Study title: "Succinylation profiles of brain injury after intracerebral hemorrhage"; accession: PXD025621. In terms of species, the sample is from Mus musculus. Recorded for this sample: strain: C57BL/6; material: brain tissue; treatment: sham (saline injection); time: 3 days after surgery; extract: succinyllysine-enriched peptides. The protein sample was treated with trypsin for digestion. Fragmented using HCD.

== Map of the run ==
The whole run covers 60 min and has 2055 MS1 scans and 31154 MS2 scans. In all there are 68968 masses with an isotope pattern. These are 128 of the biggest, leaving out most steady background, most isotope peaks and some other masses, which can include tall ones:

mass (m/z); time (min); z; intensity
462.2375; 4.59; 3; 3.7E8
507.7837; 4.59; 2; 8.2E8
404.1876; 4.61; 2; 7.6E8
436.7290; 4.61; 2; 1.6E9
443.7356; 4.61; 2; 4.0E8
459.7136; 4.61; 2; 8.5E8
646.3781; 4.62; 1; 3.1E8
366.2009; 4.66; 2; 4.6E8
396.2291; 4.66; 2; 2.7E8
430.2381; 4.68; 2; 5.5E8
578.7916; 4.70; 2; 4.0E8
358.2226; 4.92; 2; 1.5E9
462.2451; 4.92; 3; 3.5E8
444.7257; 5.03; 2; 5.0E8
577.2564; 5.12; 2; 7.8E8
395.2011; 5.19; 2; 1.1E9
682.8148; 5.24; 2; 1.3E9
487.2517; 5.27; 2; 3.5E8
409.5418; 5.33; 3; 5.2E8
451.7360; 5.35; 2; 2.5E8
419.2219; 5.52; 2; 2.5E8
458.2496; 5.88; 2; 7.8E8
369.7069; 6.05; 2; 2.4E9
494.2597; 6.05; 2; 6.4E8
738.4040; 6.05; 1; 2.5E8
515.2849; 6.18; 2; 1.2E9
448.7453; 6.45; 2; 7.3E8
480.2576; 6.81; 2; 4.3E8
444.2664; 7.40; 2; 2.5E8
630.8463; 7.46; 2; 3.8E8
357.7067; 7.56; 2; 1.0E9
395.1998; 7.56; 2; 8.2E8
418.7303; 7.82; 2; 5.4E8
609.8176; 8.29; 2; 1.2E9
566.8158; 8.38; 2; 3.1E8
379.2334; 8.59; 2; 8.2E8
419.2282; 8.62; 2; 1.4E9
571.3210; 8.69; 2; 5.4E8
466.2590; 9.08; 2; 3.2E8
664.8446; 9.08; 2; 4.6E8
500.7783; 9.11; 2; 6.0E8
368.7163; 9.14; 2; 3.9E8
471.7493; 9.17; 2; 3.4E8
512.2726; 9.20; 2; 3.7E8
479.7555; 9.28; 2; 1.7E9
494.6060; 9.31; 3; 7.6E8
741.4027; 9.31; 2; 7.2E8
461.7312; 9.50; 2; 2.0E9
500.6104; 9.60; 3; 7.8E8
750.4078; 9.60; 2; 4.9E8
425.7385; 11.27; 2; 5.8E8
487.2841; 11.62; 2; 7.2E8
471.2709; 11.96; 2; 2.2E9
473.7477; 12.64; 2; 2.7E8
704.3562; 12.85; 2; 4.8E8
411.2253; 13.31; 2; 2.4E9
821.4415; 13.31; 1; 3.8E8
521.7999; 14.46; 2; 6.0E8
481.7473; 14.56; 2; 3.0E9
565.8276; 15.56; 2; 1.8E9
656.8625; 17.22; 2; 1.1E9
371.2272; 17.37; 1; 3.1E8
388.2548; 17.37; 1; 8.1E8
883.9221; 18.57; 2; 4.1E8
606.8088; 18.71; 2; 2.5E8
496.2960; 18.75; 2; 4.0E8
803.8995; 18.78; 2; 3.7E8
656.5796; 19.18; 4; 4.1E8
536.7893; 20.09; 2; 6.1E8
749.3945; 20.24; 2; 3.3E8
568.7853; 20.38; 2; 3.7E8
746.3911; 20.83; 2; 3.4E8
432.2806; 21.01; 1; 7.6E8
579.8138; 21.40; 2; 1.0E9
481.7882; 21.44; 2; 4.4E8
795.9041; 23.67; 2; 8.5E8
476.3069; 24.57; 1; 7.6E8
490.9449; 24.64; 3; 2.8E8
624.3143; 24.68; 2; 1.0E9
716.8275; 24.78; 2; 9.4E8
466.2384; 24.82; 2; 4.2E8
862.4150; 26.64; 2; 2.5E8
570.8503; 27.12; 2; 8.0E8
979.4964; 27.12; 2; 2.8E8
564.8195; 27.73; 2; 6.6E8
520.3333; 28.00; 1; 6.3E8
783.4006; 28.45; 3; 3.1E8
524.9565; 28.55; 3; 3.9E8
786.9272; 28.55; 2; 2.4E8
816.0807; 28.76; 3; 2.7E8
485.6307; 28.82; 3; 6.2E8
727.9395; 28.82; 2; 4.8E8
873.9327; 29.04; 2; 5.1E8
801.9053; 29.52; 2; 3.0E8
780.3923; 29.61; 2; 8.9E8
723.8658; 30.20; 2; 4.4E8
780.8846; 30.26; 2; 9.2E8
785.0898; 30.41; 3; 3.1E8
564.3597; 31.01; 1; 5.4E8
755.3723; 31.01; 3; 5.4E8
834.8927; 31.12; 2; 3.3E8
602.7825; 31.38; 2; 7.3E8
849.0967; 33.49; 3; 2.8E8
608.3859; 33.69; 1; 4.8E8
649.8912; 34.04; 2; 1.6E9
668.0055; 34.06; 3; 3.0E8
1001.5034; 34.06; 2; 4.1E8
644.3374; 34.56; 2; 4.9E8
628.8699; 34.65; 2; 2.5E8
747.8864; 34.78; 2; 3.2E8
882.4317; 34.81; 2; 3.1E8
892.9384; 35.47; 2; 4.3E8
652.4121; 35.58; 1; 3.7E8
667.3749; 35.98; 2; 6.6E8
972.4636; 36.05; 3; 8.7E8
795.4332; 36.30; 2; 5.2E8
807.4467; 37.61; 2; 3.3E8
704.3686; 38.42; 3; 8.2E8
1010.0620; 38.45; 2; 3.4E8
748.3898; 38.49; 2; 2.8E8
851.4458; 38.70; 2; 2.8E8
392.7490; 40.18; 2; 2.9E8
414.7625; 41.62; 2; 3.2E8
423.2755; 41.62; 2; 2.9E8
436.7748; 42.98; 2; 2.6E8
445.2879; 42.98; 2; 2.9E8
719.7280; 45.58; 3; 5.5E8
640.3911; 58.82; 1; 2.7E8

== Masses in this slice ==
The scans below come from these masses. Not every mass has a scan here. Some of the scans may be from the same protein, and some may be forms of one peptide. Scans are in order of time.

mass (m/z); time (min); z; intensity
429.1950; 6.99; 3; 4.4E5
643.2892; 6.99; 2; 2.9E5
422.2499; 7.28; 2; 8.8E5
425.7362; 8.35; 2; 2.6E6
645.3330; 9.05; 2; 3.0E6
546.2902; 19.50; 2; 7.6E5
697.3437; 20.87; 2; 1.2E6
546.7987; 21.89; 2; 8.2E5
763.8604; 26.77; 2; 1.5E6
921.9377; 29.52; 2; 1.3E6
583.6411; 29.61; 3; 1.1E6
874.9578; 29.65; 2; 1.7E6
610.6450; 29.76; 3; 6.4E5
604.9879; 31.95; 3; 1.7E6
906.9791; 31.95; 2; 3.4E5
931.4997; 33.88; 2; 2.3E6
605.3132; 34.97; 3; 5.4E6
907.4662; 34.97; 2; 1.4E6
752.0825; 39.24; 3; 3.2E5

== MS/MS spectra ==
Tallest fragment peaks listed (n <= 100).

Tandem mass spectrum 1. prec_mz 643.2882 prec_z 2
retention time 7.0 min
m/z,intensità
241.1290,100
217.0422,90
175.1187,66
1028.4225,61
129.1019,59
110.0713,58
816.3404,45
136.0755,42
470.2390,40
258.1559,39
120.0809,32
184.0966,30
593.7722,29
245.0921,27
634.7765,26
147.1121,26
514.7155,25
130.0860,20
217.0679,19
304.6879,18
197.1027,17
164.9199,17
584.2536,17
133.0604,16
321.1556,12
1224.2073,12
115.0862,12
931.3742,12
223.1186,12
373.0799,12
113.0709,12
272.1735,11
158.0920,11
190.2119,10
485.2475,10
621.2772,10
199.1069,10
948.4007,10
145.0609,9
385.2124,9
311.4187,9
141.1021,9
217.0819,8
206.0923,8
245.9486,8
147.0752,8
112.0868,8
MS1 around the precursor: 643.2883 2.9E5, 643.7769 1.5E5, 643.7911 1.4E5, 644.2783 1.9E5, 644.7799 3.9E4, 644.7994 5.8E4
Annotated peaks:
| m/z | ion |
|---|---|
| 112.0868 | R-NH3 immonium |
| 120.0809 | F immonium |
| 136.0755 | Y immonium |
| 158.0920 | y1-NH3 |
| 175.1187 | y1 |
| 241.1290 | b2-NH3 |
| 258.1559 | b2 |
| 321.1556 | b6 2+ |
| 470.2390 | b4 |
| 485.2475 | y3 |
| 514.7155 | y8 2+ |
| 584.2536 | y9-NH3 2+ |
| 634.7765 | precursor-NH3 2+ |
| 816.3404 | y6 |
| 931.3742 | y7 |
| 948.4007 | b8 |
| 1028.4225 | y8 |
Ranked matches:
1) TRPDGNC(+57.02)FYR | highly likely, 90%

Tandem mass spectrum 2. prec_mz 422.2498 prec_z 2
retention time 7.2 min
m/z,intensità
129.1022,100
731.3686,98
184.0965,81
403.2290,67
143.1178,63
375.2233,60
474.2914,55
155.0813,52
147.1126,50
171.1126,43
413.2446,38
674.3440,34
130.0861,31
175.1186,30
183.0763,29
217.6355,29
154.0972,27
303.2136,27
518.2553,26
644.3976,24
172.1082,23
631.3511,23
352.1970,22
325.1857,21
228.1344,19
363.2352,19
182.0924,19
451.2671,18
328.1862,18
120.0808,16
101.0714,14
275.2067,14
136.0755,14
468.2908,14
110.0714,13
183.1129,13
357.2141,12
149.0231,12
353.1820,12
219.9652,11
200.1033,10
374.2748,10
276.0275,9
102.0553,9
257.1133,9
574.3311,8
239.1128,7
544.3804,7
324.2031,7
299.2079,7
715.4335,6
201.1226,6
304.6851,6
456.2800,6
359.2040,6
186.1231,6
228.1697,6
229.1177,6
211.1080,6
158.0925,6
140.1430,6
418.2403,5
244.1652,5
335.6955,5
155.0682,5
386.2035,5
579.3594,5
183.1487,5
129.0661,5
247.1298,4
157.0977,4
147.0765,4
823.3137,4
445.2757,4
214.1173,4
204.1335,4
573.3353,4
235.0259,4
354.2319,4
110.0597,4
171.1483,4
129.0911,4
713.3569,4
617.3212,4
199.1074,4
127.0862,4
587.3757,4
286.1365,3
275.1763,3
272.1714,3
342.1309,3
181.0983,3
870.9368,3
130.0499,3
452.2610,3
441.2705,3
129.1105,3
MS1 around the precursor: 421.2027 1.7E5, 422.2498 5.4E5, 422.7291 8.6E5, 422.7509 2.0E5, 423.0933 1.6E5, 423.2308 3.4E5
Annotated peaks:
| m/z | ion |
|---|---|
| 101.0714 | a1 |
| 129.1022 | y1-H2O |
| 130.0861 | y1-NH3 |
| 147.1126 | y1 |
| 172.1082 | a2 |
| 182.0924 | b2-H2O |
| 183.0763 | b2-NH3 |
| 200.1033 | b2 |
| 239.1128 | b3-H2O |
| 352.1970 | b4-H2O |
| 353.1820 | b4-NH3 |
| 357.2141 | y2-H2O |
| 375.2233 | y2 |
| 413.2446 | precursor-H2O 2+ |
| 441.2705 | LVK(+100.02) internal |
| 451.2671 | b5-H2O |
| 456.2800 | y3-H2O |
| 474.2914 | y3 |
| 587.3757 | y4 |
| 644.3976 | y5 |
| 715.4335 | y6 |
Ranked matches:
1) QAGLVK(+100.02)K | almost certain, 99%

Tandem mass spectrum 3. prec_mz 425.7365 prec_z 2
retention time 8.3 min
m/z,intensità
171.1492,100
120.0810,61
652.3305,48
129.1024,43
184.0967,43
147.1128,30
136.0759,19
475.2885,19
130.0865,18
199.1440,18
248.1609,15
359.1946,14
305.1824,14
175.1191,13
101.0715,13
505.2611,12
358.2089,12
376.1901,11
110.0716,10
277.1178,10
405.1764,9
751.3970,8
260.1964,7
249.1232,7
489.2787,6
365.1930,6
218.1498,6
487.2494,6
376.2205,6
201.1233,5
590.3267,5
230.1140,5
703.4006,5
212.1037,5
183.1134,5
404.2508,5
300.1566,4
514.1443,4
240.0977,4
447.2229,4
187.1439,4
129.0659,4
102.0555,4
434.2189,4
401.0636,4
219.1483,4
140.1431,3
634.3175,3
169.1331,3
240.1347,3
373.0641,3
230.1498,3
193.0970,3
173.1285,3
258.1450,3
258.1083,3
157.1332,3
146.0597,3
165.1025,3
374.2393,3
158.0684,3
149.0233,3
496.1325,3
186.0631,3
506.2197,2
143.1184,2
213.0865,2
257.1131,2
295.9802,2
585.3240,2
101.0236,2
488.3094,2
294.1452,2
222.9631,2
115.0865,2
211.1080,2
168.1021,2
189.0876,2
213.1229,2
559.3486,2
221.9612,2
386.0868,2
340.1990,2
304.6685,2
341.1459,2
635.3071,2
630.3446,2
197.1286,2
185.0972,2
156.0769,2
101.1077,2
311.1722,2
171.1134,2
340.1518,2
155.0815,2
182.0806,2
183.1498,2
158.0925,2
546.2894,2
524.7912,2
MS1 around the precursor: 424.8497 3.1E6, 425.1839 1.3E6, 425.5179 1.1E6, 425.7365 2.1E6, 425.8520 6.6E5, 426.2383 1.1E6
Annotated peaks:
| m/z | ion |
|---|---|
| 101.1077 | K immonium |
| 120.0810 | F immonium |
| 129.1024 | y1-H2O |
| 130.0865 | y1-NH3 |
| 147.1128 | y1 |
| 201.1233 | y2-NH3 |
| 218.1498 | y2 |
| 240.1347 | AVS-H2O internal |
| 258.1450 | AVS internal |
| 305.1824 | y3 |
| 376.1901 | b2 |
| 404.2508 | y4 |
| 447.2229 | b3 |
| 475.2885 | y5 |
| 546.2894 | b4 |
| 703.4006 | y6 |
Ranked matches:
1) FK(+100.02)AVSAK | highly likely, 95%
Further peaks fit a co-eluting peptide: VVFEQTK [z=2] - b2 199.1440, y2 248.1609, y3 376.2205, y4 505.2611, y5 652.3305, y6 751.3970

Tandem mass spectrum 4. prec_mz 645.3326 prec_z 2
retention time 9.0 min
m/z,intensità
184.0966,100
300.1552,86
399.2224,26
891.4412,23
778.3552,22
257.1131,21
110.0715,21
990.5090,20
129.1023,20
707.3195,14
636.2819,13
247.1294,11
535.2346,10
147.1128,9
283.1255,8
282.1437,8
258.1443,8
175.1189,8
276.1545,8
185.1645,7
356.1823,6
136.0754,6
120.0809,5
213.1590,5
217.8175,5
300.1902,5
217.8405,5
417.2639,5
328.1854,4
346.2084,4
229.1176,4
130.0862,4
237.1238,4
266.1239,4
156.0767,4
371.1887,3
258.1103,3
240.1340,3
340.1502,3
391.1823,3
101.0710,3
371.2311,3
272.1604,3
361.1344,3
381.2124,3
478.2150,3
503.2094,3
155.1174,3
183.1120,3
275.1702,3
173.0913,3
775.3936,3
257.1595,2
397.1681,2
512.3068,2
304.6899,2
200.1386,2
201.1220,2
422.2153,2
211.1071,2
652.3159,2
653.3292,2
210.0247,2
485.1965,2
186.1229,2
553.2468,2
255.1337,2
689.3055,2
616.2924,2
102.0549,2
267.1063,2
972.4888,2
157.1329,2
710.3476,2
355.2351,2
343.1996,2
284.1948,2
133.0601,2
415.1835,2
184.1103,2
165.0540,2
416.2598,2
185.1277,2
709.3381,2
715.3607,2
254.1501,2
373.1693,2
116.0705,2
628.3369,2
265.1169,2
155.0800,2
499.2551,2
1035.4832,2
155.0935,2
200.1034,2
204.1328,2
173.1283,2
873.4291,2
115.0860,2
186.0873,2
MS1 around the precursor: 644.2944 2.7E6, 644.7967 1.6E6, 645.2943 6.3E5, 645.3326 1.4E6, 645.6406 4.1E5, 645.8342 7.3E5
Annotated peaks:
| m/z | ion |
|---|---|
| 102.0549 | E immonium |
| 129.1023 | y1-H2O |
| 130.0862 | y1-NH3 |
| 147.1128 | y1 |
| 155.0800 | AT-H2O internal |
| 157.1329 | IA-CO internal |
| 173.0913 | AT internal |
| 185.1277 | IA internal |
| 185.1645 | VI-CO internal |
| 213.1590 | VI internal |
| 258.1443 | y2-H2O |
| 272.1604 | a2 |
| 276.1545 | y2 |
| 282.1437 | b2-H2O |
| 283.1255 | b2-NH3 |
| 284.1948 | VIA internal |
| 300.1552 | b2 |
| 300.1902 | K(+100.02)V-CO internal |
| 328.1854 | K(+100.02)V internal |
| 355.2351 | VIAA internal |
| 361.1344 | TGSD internal |
| 371.2311 | a3 |
| 373.1693 | y3-H2O |
| 381.2124 | b3-H2O |
| 391.1823 | y3 |
| 399.2224 | b3 |
| 478.2150 | y4 |
| 512.3068 | b4 |
| 535.2346 | y5 |
| 636.2819 | y6 |
| 689.3055 | y7-H2O |
| 707.3195 | y7 |
| 778.3552 | y8 |
| 873.4291 | y9-H2O |
| 891.4412 | y9 |
| 990.5090 | y10 |
Ranked matches:
1) AK(+100.02)VIAATGSDEK | almost certain, 99%

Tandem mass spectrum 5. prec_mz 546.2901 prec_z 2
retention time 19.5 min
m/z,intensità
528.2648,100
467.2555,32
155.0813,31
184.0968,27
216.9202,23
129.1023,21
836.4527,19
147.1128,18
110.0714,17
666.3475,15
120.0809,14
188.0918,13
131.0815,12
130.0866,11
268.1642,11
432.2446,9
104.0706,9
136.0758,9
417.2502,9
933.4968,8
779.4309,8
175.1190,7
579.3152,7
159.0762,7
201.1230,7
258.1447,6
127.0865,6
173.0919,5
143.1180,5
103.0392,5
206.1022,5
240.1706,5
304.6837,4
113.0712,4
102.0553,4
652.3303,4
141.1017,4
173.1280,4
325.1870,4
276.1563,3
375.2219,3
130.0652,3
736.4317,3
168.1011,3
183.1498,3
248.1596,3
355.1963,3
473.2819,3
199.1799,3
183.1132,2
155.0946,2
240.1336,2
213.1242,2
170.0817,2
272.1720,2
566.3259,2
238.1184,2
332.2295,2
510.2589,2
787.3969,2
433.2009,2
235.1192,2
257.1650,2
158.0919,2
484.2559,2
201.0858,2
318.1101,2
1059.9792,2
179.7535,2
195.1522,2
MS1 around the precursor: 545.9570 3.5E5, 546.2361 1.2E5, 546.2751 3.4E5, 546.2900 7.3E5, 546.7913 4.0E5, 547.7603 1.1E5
Annotated peaks:
| m/z | ion |
|---|---|
| 120.0809 | F immonium |
| 129.1023 | y1-H2O |
| 130.0866 | y1-NH3 |
| 131.0815 | a2 |
| 147.1128 | y1 |
| 159.0762 | b2 |
| 238.1184 | b3-H2O |
| 240.1336 | GLS-H2O internal |
| 258.1447 | GLS internal |
| 268.1642 | PGL internal |
| 355.1963 | PGLS internal |
| 375.2219 | y2 |
| 432.2446 | y3 |
| 467.2555 | y8 2+ |
| 579.3152 | y4 |
| 666.3475 | y5 |
| 779.4309 | y6 |
| 836.4527 | y7 |
| 933.4968 | y8 |
Ranked matches:
1) GTPGLSFGK(+100.02)K | almost certain, 99%

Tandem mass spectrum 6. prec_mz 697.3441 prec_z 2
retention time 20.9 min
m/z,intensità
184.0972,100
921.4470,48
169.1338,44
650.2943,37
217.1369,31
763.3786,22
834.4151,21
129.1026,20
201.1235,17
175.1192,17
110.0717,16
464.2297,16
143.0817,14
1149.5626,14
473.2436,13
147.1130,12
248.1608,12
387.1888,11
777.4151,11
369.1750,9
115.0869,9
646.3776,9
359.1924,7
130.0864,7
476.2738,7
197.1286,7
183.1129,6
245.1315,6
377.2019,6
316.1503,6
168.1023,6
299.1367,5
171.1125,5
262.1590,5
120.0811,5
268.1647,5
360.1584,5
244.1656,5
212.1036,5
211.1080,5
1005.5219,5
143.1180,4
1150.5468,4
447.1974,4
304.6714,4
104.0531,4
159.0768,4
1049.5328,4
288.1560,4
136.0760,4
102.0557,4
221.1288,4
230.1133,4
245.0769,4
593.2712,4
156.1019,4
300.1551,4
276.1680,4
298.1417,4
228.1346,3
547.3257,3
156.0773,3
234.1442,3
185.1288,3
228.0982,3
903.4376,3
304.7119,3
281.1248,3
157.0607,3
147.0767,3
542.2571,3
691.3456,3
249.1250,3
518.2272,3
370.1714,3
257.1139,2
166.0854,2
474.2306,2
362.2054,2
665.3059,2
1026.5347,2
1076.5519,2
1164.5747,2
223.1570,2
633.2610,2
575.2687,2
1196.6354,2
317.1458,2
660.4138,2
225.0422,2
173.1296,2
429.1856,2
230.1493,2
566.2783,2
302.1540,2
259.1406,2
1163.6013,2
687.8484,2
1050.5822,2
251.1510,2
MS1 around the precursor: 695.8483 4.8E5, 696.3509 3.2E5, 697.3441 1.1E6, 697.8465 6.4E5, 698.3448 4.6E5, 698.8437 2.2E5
Annotated peaks:
| m/z | ion |
|---|---|
| 102.0557 | E immonium |
| 104.0531 | M immonium |
| 175.1192 | y1 |
| 217.1369 | a2 |
| 245.1315 | b2 |
| 259.1406 | y2-NH3 |
| 276.1680 | y2 |
| 300.1551 | IGE internal |
| 369.1750 | K(+100.02)SA-H2O internal |
| 387.1888 | K(+100.02)SA internal |
| 464.2297 | y4 |
| 473.2436 | b3 |
| 518.2272 | MK(+100.02)SA internal |
| 566.2783 | y10-H2O 2+ |
| 593.2712 | y5 |
| 633.2610 | y6-NH3 |
| 650.2943 | y6 |
| 763.3786 | y7 |
| 834.4151 | y8 |
| 903.4376 | y9-H2O |
| 921.4470 | y9 |
| 1149.5626 | y10 |
Ranked matches:
1) LMK(+100.02)SAIGEGMTR | almost certain, 99%

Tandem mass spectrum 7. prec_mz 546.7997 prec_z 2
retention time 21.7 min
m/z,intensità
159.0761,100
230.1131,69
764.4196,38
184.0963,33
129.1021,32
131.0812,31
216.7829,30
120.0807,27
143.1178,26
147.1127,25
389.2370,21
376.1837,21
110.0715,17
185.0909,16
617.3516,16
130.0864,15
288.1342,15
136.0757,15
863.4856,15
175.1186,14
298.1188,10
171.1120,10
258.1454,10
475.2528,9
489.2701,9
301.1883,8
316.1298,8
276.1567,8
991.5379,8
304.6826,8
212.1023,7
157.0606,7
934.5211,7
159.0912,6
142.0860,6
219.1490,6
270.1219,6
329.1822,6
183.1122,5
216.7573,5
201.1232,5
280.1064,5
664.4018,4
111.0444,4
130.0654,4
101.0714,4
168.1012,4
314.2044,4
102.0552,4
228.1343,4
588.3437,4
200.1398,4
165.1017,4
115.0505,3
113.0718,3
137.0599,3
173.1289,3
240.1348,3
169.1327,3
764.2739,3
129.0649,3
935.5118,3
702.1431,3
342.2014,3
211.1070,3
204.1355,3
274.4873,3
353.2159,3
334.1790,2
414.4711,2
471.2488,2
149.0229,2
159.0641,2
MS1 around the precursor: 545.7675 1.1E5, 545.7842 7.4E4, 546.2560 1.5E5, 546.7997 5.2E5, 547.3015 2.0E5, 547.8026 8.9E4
Annotated peaks:
| m/z | ion |
|---|---|
| 101.0714 | GA-CO internal |
| 102.0552 | E immonium |
| 120.0807 | F immonium |
| 129.0649 | GA internal |
| 129.1021 | y1-H2O |
| 130.0864 | y1-NH3 |
| 131.0812 | a2 |
| 143.1178 | AV-CO internal |
| 147.1127 | y1 |
| 159.0761 | b2 |
| 171.1120 | AV internal |
| 212.1023 | b3-H2O |
| 228.1343 | GAV internal |
| 230.1131 | b3 |
| 258.1454 | y2-H2O |
| 276.1567 | y2 |
| 301.1883 | a4 |
| 314.2044 | K(+100.02)L-CO internal |
| 329.1822 | b4 |
| 342.2014 | K(+100.02)L internal |
| 376.1837 | FK(+100.02) internal |
| 389.2370 | y3 |
| 475.2528 | VFK(+100.02) internal |
| 489.2701 | FK(+100.02)L internal |
| 617.3516 | y4 |
| 764.4196 | y5 |
| 863.4856 | y6 |
| 934.5211 | y7 |
| 991.5379 | y8 |
Ranked matches:
1) TGAVFK(+100.02)LEK | highly likely, 90%

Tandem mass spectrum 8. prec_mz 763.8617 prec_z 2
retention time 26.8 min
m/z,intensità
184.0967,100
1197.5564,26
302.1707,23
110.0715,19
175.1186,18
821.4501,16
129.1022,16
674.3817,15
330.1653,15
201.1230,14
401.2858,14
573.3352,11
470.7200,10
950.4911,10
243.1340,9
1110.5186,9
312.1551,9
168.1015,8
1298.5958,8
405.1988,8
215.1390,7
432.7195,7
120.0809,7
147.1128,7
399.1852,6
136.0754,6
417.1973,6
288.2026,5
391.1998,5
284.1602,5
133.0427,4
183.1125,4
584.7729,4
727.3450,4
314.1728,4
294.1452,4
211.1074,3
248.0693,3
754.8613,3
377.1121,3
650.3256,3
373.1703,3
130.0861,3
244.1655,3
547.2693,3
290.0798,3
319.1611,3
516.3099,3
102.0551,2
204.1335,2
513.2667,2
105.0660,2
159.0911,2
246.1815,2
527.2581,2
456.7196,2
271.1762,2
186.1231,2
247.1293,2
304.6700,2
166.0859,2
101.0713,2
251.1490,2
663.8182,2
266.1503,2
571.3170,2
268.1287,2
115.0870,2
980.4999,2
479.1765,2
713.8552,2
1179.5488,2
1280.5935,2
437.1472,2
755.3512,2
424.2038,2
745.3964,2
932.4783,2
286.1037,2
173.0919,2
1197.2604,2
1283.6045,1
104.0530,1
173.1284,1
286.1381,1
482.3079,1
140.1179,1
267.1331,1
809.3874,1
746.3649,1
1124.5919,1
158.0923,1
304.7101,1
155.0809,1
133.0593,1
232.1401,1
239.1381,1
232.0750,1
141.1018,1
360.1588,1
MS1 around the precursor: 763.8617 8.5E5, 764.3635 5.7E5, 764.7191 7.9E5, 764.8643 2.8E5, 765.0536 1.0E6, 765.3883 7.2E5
Annotated peaks:
| m/z | ion |
|---|---|
| 102.0551 | E immonium |
| 120.0809 | F immonium |
| 133.0427 | C(cam) immonium |
| 158.0923 | y1-NH3 |
| 175.1186 | y1 |
| 201.1230 | a1 |
| 248.0693 | SC(+57.02) internal |
| 271.1762 | y2-NH3 |
| 286.1381 | GDI internal |
| 288.2026 | y2 |
| 290.0798 | C(+57.02)E internal |
| 302.1707 | a2 |
| 312.1551 | b2-H2O |
| 330.1653 | b2 |
| 377.1121 | SC(+57.02)E internal |
| 399.1852 | b3-H2O |
| 401.2858 | y3 |
| 417.1973 | b3 |
| 437.1472 | C(+57.02)EF internal |
| 516.3099 | y4 |
| 573.3352 | y5 |
| 674.3817 | y6 |
| 754.8613 | precursor-H2O 2+ |
| 755.3512 | precursor-NH3 2+ |
| 821.4501 | y7 |
| 932.4783 | y8-H2O |
| 950.4911 | y8 |
| 1110.5186 | y9 |
| 1179.5488 | y10-H2O |
| 1197.5564 | y10 |
| 1280.5935 | y11-H2O |
| 1298.5958 | y11 |
Ranked matches:
1) K(+100.02)TSC(+57.02)EFTGDILR | almost certain, 99%

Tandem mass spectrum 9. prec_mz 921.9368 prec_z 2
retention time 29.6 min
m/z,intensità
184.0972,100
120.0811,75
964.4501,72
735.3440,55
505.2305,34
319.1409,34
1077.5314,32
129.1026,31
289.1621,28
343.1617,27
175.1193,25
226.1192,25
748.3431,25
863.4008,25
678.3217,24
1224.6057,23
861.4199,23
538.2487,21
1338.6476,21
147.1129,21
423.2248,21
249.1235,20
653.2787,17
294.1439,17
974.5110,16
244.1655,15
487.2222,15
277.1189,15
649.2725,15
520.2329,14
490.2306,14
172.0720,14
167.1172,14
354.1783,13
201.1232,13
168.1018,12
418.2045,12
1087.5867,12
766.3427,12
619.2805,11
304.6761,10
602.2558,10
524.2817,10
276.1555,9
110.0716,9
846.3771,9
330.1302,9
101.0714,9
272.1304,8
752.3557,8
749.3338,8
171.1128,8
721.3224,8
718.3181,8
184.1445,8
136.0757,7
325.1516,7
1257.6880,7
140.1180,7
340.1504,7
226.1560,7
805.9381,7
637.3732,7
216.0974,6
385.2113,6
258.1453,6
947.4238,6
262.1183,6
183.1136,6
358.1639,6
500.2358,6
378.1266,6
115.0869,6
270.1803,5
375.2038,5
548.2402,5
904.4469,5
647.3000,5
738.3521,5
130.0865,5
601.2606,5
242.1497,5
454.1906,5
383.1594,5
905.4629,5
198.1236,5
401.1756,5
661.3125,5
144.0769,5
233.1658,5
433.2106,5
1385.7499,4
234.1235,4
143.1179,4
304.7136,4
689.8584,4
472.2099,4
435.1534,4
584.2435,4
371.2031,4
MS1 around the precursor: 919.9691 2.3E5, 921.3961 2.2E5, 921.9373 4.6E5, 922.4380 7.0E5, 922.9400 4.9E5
Annotated peaks:
| m/z | ion |
|---|---|
| 101.0714 | Q immonium |
| 120.0811 | F immonium |
| 136.0757 | Y immonium |
| 175.1193 | y1 |
| 234.1235 | NF-CO internal |
| 249.1235 | a2 |
| 262.1183 | NF internal |
| 277.1189 | b2 |
| 289.1621 | y2 |
| 340.1504 | EK(+100.02)-H2O internal |
| 343.1617 | K(+100.02)N internal |
| 358.1639 | EK(+100.02) internal |
| 375.2038 | NFI internal |
| 401.1756 | y3-NH3 |
| 418.2045 | y3 |
| 487.2222 | b3-H2O |
| 490.2306 | K(+100.02)NF internal |
| 505.2305 | b3 |
| 601.2606 | b4-H2O |
| 661.3125 | y11-NH3 2+ |
| 678.3217 | y5 |
| 718.3181 | y6-NH3 |
| 735.3440 | y6 |
| 738.3521 | a5 |
| 766.3427 | b5 |
| 846.3771 | y7-NH3 |
| 861.4199 | b6-H2O |
| 863.4008 | y7 |
| 947.4238 | y8-NH3 |
| 964.4501 | y8 |
| 1077.5314 | y9 |
| 1224.6057 | y10 |
| 1338.6476 | y11 |
Ranked matches:
1) FEK(+100.02)NFITQGPYENR | almost certain, 99%

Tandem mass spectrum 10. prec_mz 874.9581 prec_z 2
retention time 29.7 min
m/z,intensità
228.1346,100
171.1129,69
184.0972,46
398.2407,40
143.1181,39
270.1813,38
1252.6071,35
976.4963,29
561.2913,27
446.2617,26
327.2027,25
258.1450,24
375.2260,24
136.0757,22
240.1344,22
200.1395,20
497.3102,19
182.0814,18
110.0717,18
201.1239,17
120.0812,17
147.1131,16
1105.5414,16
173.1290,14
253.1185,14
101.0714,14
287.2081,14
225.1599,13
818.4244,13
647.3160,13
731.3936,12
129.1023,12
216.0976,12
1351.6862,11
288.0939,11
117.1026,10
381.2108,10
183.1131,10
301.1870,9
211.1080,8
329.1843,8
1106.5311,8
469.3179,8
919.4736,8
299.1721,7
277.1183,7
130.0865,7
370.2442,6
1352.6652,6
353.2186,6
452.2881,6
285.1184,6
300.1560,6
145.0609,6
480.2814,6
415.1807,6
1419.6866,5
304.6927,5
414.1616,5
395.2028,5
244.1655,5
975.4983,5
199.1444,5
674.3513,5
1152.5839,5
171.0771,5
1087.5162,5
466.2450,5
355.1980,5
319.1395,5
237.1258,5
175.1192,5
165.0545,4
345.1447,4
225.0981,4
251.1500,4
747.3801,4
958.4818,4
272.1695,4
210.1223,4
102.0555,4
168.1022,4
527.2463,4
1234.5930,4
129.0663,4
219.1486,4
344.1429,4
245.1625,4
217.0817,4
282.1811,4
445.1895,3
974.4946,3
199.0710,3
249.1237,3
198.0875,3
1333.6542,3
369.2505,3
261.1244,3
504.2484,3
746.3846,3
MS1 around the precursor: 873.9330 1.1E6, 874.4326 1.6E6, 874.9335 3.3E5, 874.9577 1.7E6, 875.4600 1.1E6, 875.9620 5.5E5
Annotated peaks:
| m/z | ion |
|---|---|
| 101.0714 | Q immonium |
| 102.0555 | E immonium |
| 120.0812 | F immonium |
| 129.1023 | y1-H2O |
| 130.0865 | y1-NH3 |
| 143.1181 | a2 |
| 147.1131 | y1 |
| 171.1129 | b2 |
| 240.1344 | SGI-H2O internal |
| 258.1450 | SGI internal |
| 270.1813 | b3 |
| 300.1560 | IDA internal |
| 327.2027 | VVQ internal |
| 370.2442 | a4 |
| 375.2260 | y2 |
| 381.2108 | b4-NH3 |
| 398.2407 | b4 |
| 415.1807 | DAK(+100.02) internal |
| 446.2617 | y3 |
| 469.3179 | a5 |
| 480.2814 | b5-NH3 |
| 497.3102 | b5 |
| 504.2484 | QVFE internal |
| 561.2913 | y4 |
| 731.3936 | y6 |
| 818.4244 | y7 |
| 919.4736 | y8 |
| 958.4818 | y9-H2O |
| 976.4963 | y9 |
| 1105.5414 | y10 |
| 1234.5930 | y11-H2O |
| 1252.6071 | y11 |
| 1333.6542 | y12-H2O |
| 1351.6862 | y12 |
Ranked matches:
1) AVVQVFEGTSGIDAK(+100.02)K | almost certain, 99%

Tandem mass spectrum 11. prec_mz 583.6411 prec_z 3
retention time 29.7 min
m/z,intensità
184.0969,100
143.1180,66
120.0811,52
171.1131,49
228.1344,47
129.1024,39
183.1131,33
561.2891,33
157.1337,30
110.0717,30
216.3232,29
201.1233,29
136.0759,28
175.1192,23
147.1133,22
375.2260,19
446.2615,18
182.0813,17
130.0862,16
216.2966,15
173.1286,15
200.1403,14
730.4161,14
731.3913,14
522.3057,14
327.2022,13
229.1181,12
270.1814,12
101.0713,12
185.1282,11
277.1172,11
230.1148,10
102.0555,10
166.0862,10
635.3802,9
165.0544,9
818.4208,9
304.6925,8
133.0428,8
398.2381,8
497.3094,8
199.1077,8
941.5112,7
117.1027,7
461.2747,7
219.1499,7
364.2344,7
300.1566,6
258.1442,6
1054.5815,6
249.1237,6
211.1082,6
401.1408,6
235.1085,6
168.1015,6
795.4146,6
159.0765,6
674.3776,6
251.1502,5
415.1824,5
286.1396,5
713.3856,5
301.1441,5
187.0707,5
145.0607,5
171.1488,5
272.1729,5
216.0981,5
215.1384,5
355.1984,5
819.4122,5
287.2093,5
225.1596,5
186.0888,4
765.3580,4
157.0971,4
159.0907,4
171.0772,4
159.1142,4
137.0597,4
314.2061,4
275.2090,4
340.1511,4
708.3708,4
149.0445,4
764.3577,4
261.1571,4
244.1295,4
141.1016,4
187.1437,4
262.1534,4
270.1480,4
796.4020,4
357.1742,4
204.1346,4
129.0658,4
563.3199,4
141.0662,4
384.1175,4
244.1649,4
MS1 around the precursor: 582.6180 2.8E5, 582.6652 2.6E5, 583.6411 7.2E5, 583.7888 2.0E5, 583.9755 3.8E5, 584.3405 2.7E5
Same neutral mass as scan 10, in a different charge state and at about the same time. Recurring here: scan 10's b4, b5, y1, y2, y3, y4, y6 and y7.
Annotated peaks:
| m/z | ion |
|---|---|
| 101.0713 | Q immonium |
| 102.0555 | E immonium |
| 120.0811 | F immonium |
| 129.1024 | y1-H2O |
| 130.0862 | y1-NH3 |
| 143.1180 | a2 |
| 147.1133 | y1 |
| 171.1131 | b2 |
| 258.1442 | SGI internal |
| 270.1814 | b3 |
| 286.1396 | GID internal |
| 300.1566 | IDA internal |
| 327.2022 | VVQ internal |
| 375.2260 | y2 |
| 398.2381 | b4 |
| 415.1824 | DAK(+100.02) internal |
| 446.2615 | y3 |
| 497.3094 | b5 |
| 561.2891 | y4 |
| 674.3776 | y5 |
| 713.3856 | y6-H2O |
| 731.3913 | y6 |
| 818.4208 | y7 |
Ranked matches:
1) AVVQVFEGTSGIDAK(+100.02)K | almost certain, 99%

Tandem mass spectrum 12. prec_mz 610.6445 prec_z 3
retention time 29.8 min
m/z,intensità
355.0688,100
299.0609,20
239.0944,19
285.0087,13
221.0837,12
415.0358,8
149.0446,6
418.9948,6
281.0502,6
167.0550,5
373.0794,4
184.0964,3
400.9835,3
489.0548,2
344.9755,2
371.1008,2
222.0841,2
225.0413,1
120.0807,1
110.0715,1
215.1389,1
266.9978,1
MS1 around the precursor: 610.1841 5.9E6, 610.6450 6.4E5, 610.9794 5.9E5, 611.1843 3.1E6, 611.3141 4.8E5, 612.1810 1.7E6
Annotated peaks:
| m/z | ion |
|---|---|
| 110.0715 | H immonium |
| 120.0807 | F immonium |
| 215.1389 | a2 |
Ranked matches:
1) LEK(+100.02)INDAFLHVM(+15.99)QR | about even, 60%

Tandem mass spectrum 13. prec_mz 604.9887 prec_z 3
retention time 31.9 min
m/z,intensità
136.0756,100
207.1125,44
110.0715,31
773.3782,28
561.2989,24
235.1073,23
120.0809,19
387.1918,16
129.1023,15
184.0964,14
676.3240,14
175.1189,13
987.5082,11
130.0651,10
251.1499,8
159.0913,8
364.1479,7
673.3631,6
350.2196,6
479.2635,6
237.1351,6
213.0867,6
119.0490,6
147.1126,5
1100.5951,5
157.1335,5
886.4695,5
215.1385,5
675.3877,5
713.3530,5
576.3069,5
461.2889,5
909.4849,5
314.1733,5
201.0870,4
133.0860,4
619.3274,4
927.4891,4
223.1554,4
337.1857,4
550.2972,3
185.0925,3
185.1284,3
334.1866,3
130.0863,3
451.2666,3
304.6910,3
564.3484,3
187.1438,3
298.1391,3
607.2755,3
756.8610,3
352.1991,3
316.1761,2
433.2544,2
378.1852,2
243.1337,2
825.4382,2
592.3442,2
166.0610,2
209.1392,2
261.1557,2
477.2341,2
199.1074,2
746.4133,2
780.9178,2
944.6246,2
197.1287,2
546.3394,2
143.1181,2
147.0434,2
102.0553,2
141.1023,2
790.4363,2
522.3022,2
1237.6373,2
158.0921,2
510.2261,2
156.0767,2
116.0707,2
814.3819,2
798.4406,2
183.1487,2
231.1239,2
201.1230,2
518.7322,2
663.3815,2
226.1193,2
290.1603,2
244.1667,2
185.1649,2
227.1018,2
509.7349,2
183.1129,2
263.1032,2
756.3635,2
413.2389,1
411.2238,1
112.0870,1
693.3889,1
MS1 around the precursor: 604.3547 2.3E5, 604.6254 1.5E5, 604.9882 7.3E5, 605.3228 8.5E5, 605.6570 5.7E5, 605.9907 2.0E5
Annotated peaks:
| m/z | ion |
|---|---|
| 102.0553 | E immonium |
| 110.0715 | H immonium |
| 112.0870 | R-NH3 immonium |
| 136.0756 | Y immonium |
| 158.0921 | y1-NH3 |
| 175.1189 | y1 |
| 185.0925 | PD-CO internal |
| 187.1438 | LT-CO internal |
| 197.1287 | LT-H2O internal |
| 201.0870 | AE internal |
| 207.1125 | a2 |
| 209.1392 | VH-CO internal |
| 213.0867 | PD internal |
| 215.1385 | LT internal |
| 223.1554 | HL-CO internal |
| 235.1073 | b2 |
| 237.1351 | VH internal |
| 243.1337 | EI internal |
| 251.1499 | HL internal |
| 334.1866 | HLT-H2O internal |
| 350.2196 | IVH internal |
| 352.1991 | HLT internal |
| 364.1479 | b3 |
| 378.1852 | y6-H2O 2+ |
| 387.1918 | y6 2+ |
| 413.2389 | AEIV internal |
| 451.2666 | VHLT internal |
| 477.2341 | b4 |
| 479.2635 | EIVH internal |
| 561.2989 | y4 |
| 576.3069 | b5 |
| 619.3274 | y10 2+ |
| 676.3240 | y5 |
| 713.3530 | b6 |
| 773.3782 | y6 |
| 780.9178 | y13-H2O 2+ |
| 825.4382 | y14 2+ |
| 886.4695 | y7 |
| 909.4849 | b8-H2O |
| 927.4891 | b8 |
| 987.5082 | y8 |
| 1100.5951 | y9 |
| 1237.6373 | y10 |
Ranked matches:
1) YAEIVHLTLPDGTK(+100.02)R | almost certain, 99%

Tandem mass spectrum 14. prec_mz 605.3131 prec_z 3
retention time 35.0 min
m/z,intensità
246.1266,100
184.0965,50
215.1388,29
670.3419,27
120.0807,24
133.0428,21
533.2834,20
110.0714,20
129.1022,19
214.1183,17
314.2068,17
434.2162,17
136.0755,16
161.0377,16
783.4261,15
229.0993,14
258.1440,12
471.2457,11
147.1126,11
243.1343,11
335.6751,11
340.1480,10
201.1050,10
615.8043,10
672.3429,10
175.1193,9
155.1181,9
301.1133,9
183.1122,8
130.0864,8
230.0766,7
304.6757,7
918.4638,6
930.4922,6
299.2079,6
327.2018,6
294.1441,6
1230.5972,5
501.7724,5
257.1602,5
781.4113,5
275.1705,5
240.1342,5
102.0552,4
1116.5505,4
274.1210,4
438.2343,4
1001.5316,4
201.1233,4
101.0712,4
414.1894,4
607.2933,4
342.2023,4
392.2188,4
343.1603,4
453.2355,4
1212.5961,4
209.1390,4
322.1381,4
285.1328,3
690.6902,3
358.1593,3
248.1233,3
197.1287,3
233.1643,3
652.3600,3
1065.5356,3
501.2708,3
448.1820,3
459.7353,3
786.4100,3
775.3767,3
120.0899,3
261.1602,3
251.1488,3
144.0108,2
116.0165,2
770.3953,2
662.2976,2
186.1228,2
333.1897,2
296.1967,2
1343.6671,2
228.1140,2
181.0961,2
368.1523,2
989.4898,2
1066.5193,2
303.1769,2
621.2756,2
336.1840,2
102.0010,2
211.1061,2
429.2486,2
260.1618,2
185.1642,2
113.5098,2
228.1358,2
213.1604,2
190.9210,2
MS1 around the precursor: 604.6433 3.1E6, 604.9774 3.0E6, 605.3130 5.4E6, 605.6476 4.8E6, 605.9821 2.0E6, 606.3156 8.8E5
Annotated peaks:
| m/z | ion |
|---|---|
| 101.0712 | Q immonium |
| 102.0552 | E immonium |
| 110.0714 | H immonium |
| 120.0807 | F immonium |
| 175.1193 | y1 |
| 215.1388 | a2 |
| 243.1343 | b2 |
| 301.1133 | NDA internal |
| 303.1769 | y2 |
| 335.6751 | y5 2+ |
| 343.1603 | IND internal |
| 392.2188 | y6 2+ |
| 434.2162 | y3 |
| 448.1820 | NDAF internal |
| 453.2355 | b3-H2O |
| 471.2457 | b3 |
| 501.2708 | y8 2+ |
| 533.2834 | y4 |
| 607.2933 | y10-NH3 2+ |
| 615.8043 | y10 2+ |
| 670.3419 | y5 |
| 672.3429 | y11 2+ |
| 783.4261 | y6 |
| 786.4100 | y12 2+ |
| 930.4922 | y7 |
| 1001.5316 | y8 |
| 1116.5505 | y9 |
| 1212.5961 | y10-H2O |
| 1230.5972 | y10 |
| 1343.6671 | y11 |
Ranked matches:
1) LEK(+100.02)INDAFLHVMQR | almost certain, 99%

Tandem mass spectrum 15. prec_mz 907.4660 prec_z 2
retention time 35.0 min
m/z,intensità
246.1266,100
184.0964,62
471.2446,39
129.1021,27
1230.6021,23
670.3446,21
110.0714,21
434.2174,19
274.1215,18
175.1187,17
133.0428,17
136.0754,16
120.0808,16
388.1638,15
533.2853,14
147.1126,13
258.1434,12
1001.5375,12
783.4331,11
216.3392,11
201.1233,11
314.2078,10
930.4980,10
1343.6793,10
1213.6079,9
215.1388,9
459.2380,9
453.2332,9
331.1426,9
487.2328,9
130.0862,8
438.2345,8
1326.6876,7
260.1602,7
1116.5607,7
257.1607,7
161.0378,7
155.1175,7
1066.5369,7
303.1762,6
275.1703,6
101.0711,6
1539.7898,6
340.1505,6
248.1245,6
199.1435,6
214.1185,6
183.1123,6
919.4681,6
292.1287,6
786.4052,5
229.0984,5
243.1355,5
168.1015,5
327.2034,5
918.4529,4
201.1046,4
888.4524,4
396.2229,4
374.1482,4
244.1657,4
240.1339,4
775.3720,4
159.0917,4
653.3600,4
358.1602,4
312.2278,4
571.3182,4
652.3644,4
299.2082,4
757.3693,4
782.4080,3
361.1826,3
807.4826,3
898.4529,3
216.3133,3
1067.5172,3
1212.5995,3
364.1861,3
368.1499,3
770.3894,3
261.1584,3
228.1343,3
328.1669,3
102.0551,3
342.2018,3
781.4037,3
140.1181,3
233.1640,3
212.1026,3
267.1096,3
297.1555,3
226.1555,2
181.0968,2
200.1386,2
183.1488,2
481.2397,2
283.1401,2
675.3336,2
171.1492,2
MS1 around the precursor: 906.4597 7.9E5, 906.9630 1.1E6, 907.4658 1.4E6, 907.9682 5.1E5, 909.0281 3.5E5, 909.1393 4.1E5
Same neutral mass as scan 14, in a different charge state and at about the same time. Shared peaks include that scan's y5, y6, y7, y8, y9, y10, y11 and y12 2+.
Annotated peaks:
| m/z | ion |
|---|---|
| 101.0711 | Q immonium |
| 102.0551 | E immonium |
| 110.0714 | H immonium |
| 120.0808 | F immonium |
| 175.1187 | y1 |
| 215.1388 | a2 |
| 243.1355 | b2 |
| 303.1762 | y2 |
| 434.2174 | y3 |
| 453.2332 | b3-H2O |
| 471.2446 | b3 |
| 533.2853 | y4 |
| 670.3446 | y5 |
| 783.4331 | y6 |
| 786.4052 | y12 2+ |
| 898.4529 | precursor-H2O 2+ |
| 930.4980 | y7 |
| 1001.5375 | y8 |
| 1116.5607 | y9 |
| 1212.5995 | y10-H2O |
| 1230.6021 | y10 |
| 1343.6793 | y11 |
Ranked matches:
1) LEK(+100.02)INDAFLHVMQR | almost certain, 99%

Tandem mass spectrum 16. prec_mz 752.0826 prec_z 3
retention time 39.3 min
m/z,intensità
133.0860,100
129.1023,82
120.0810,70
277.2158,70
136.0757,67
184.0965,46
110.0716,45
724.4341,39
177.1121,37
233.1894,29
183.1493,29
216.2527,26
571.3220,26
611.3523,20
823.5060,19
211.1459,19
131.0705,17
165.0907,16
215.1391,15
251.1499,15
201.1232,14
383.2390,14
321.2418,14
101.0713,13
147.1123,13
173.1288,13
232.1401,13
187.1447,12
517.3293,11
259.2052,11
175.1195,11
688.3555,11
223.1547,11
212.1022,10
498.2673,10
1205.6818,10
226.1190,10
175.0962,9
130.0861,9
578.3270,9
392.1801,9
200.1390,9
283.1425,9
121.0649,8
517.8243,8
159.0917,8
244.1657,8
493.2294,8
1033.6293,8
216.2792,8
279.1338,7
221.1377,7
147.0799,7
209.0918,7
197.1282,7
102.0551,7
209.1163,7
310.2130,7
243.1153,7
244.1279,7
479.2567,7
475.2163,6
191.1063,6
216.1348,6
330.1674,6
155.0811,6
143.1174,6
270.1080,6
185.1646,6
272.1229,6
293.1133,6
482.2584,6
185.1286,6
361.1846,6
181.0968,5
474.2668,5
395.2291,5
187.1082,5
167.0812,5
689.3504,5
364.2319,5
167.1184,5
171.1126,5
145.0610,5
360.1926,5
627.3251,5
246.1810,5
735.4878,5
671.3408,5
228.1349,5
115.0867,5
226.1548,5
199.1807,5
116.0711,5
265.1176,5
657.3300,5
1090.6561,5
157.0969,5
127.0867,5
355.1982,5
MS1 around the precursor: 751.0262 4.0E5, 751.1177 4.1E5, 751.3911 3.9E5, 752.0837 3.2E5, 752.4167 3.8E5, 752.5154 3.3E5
Annotated peaks:
| m/z | ion |
|---|---|
| 110.0716 | H immonium |
| 129.1023 | y1-H2O |
| 130.0861 | y1-NH3 |
| 136.0757 | Y immonium |
| 147.1123 | y1 |
| 187.1447 | a2 |
| 197.1282 | b2-H2O |
| 215.1391 | b2 |
| 226.1190 | VSG-H2O internal |
| 244.1279 | VSG internal |
| 246.1810 | y2 |
| 270.1080 | N(+0.98)GP internal |
| 272.1229 | GVN(+0.98) internal |
| 310.2130 | PLV internal |
| 360.1926 | b3-H2O |
| 383.2390 | y3 |
| 475.2163 | TYK(+100.02)-H2O internal |
| 493.2294 | TYK(+100.02) internal |
| 498.2673 | y4 |
| 517.3293 | y9 2+ |
| 611.3523 | y5 |
| 689.3504 | b5-H2O |
| 724.4341 | y6 |
| 823.5060 | y7 |
| 1033.6293 | y9 |
| 1090.6561 | y10 |
| 1205.6818 | y11 |
Ranked matches:
1) LTYK(+100.02)TVSGVN(+0.98)GPLVILDHVK | highly likely, 90%

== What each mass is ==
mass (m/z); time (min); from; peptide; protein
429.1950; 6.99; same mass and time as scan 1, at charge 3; TRPDGNC(+57.02)FYR; Otub1
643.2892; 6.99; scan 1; TRPDGNC(+57.02)FYR; Otub1
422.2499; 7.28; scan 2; QAGLVK(+100.02)K; Atp6v1b2 (or a close relative)
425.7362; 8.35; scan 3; FK(+100.02)AVSAK; Otub1
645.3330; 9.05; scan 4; AK(+100.02)VIAATGSDEK; Cryzl2
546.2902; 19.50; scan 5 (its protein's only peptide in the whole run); GTPGLSFGK(+100.02)K; Acad8 (rests on one peptide)
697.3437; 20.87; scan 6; LMK(+100.02)SAIGEGMTR; Atp6v1b2 (or a close relative)
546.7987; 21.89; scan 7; TGAVFK(+100.02)LEK; Cryzl2
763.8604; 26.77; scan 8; K(+100.02)TSC(+57.02)EFTGDILR; Atp6v1b2
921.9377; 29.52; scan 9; FEK(+100.02)NFITQGPYENR; Atp6v1b2 (or a close relative)
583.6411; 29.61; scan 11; AVVQVFEGTSGIDAK(+100.02)K; Atp6v1b2
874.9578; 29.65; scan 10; AVVQVFEGTSGIDAK(+100.02)K; Atp6v1b2
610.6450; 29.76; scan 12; LEK(+100.02)INDAFLHVM(+15.99)QR (uncertain); Cryzl2, if the peptide is right
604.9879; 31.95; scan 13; YAEIVHLTLPDGTK(+100.02)R; Atp6v1b2
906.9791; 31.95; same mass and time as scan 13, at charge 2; YAEIVHLTLPDGTK(+100.02)R; Atp6v1b2
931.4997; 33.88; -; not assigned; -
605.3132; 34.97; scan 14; LEK(+100.02)INDAFLHVMQR; Cryzl2
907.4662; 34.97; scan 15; LEK(+100.02)INDAFLHVMQR; Cryzl2
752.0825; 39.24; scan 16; LTYK(+100.02)TVSGVN(+0.98)GPLVILDHVK; Atp6v1b2

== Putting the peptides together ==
- Scans 1 and 3: 2 peptides of Ubiquitin thioesterase OTUB1 (Otub1, Q7TQI3). These scans cover residues 85-94 and 114-120 of its 271 residues.
- Scans 2, 6, 8, 9, 10, 11, 13 and 16: 7 peptides of V-type proton ATPase subunit B, brain isoform (Atp6v1b2, P62814). These scans cover residues 45-64, 68-82, 94-120, 209-215, 401-412 and 458-471 of its 511 residues. 3 of the peptides could also come from a close relative.
- Scans 4, 7, 14 and 15: 3 peptides of Quinone oxidoreductase-like protein 2 (Cryzl2, Q3UNZ8). These scans cover residues 190-201 and 320-339 of its 350 residues. Scan 12 may belong here too.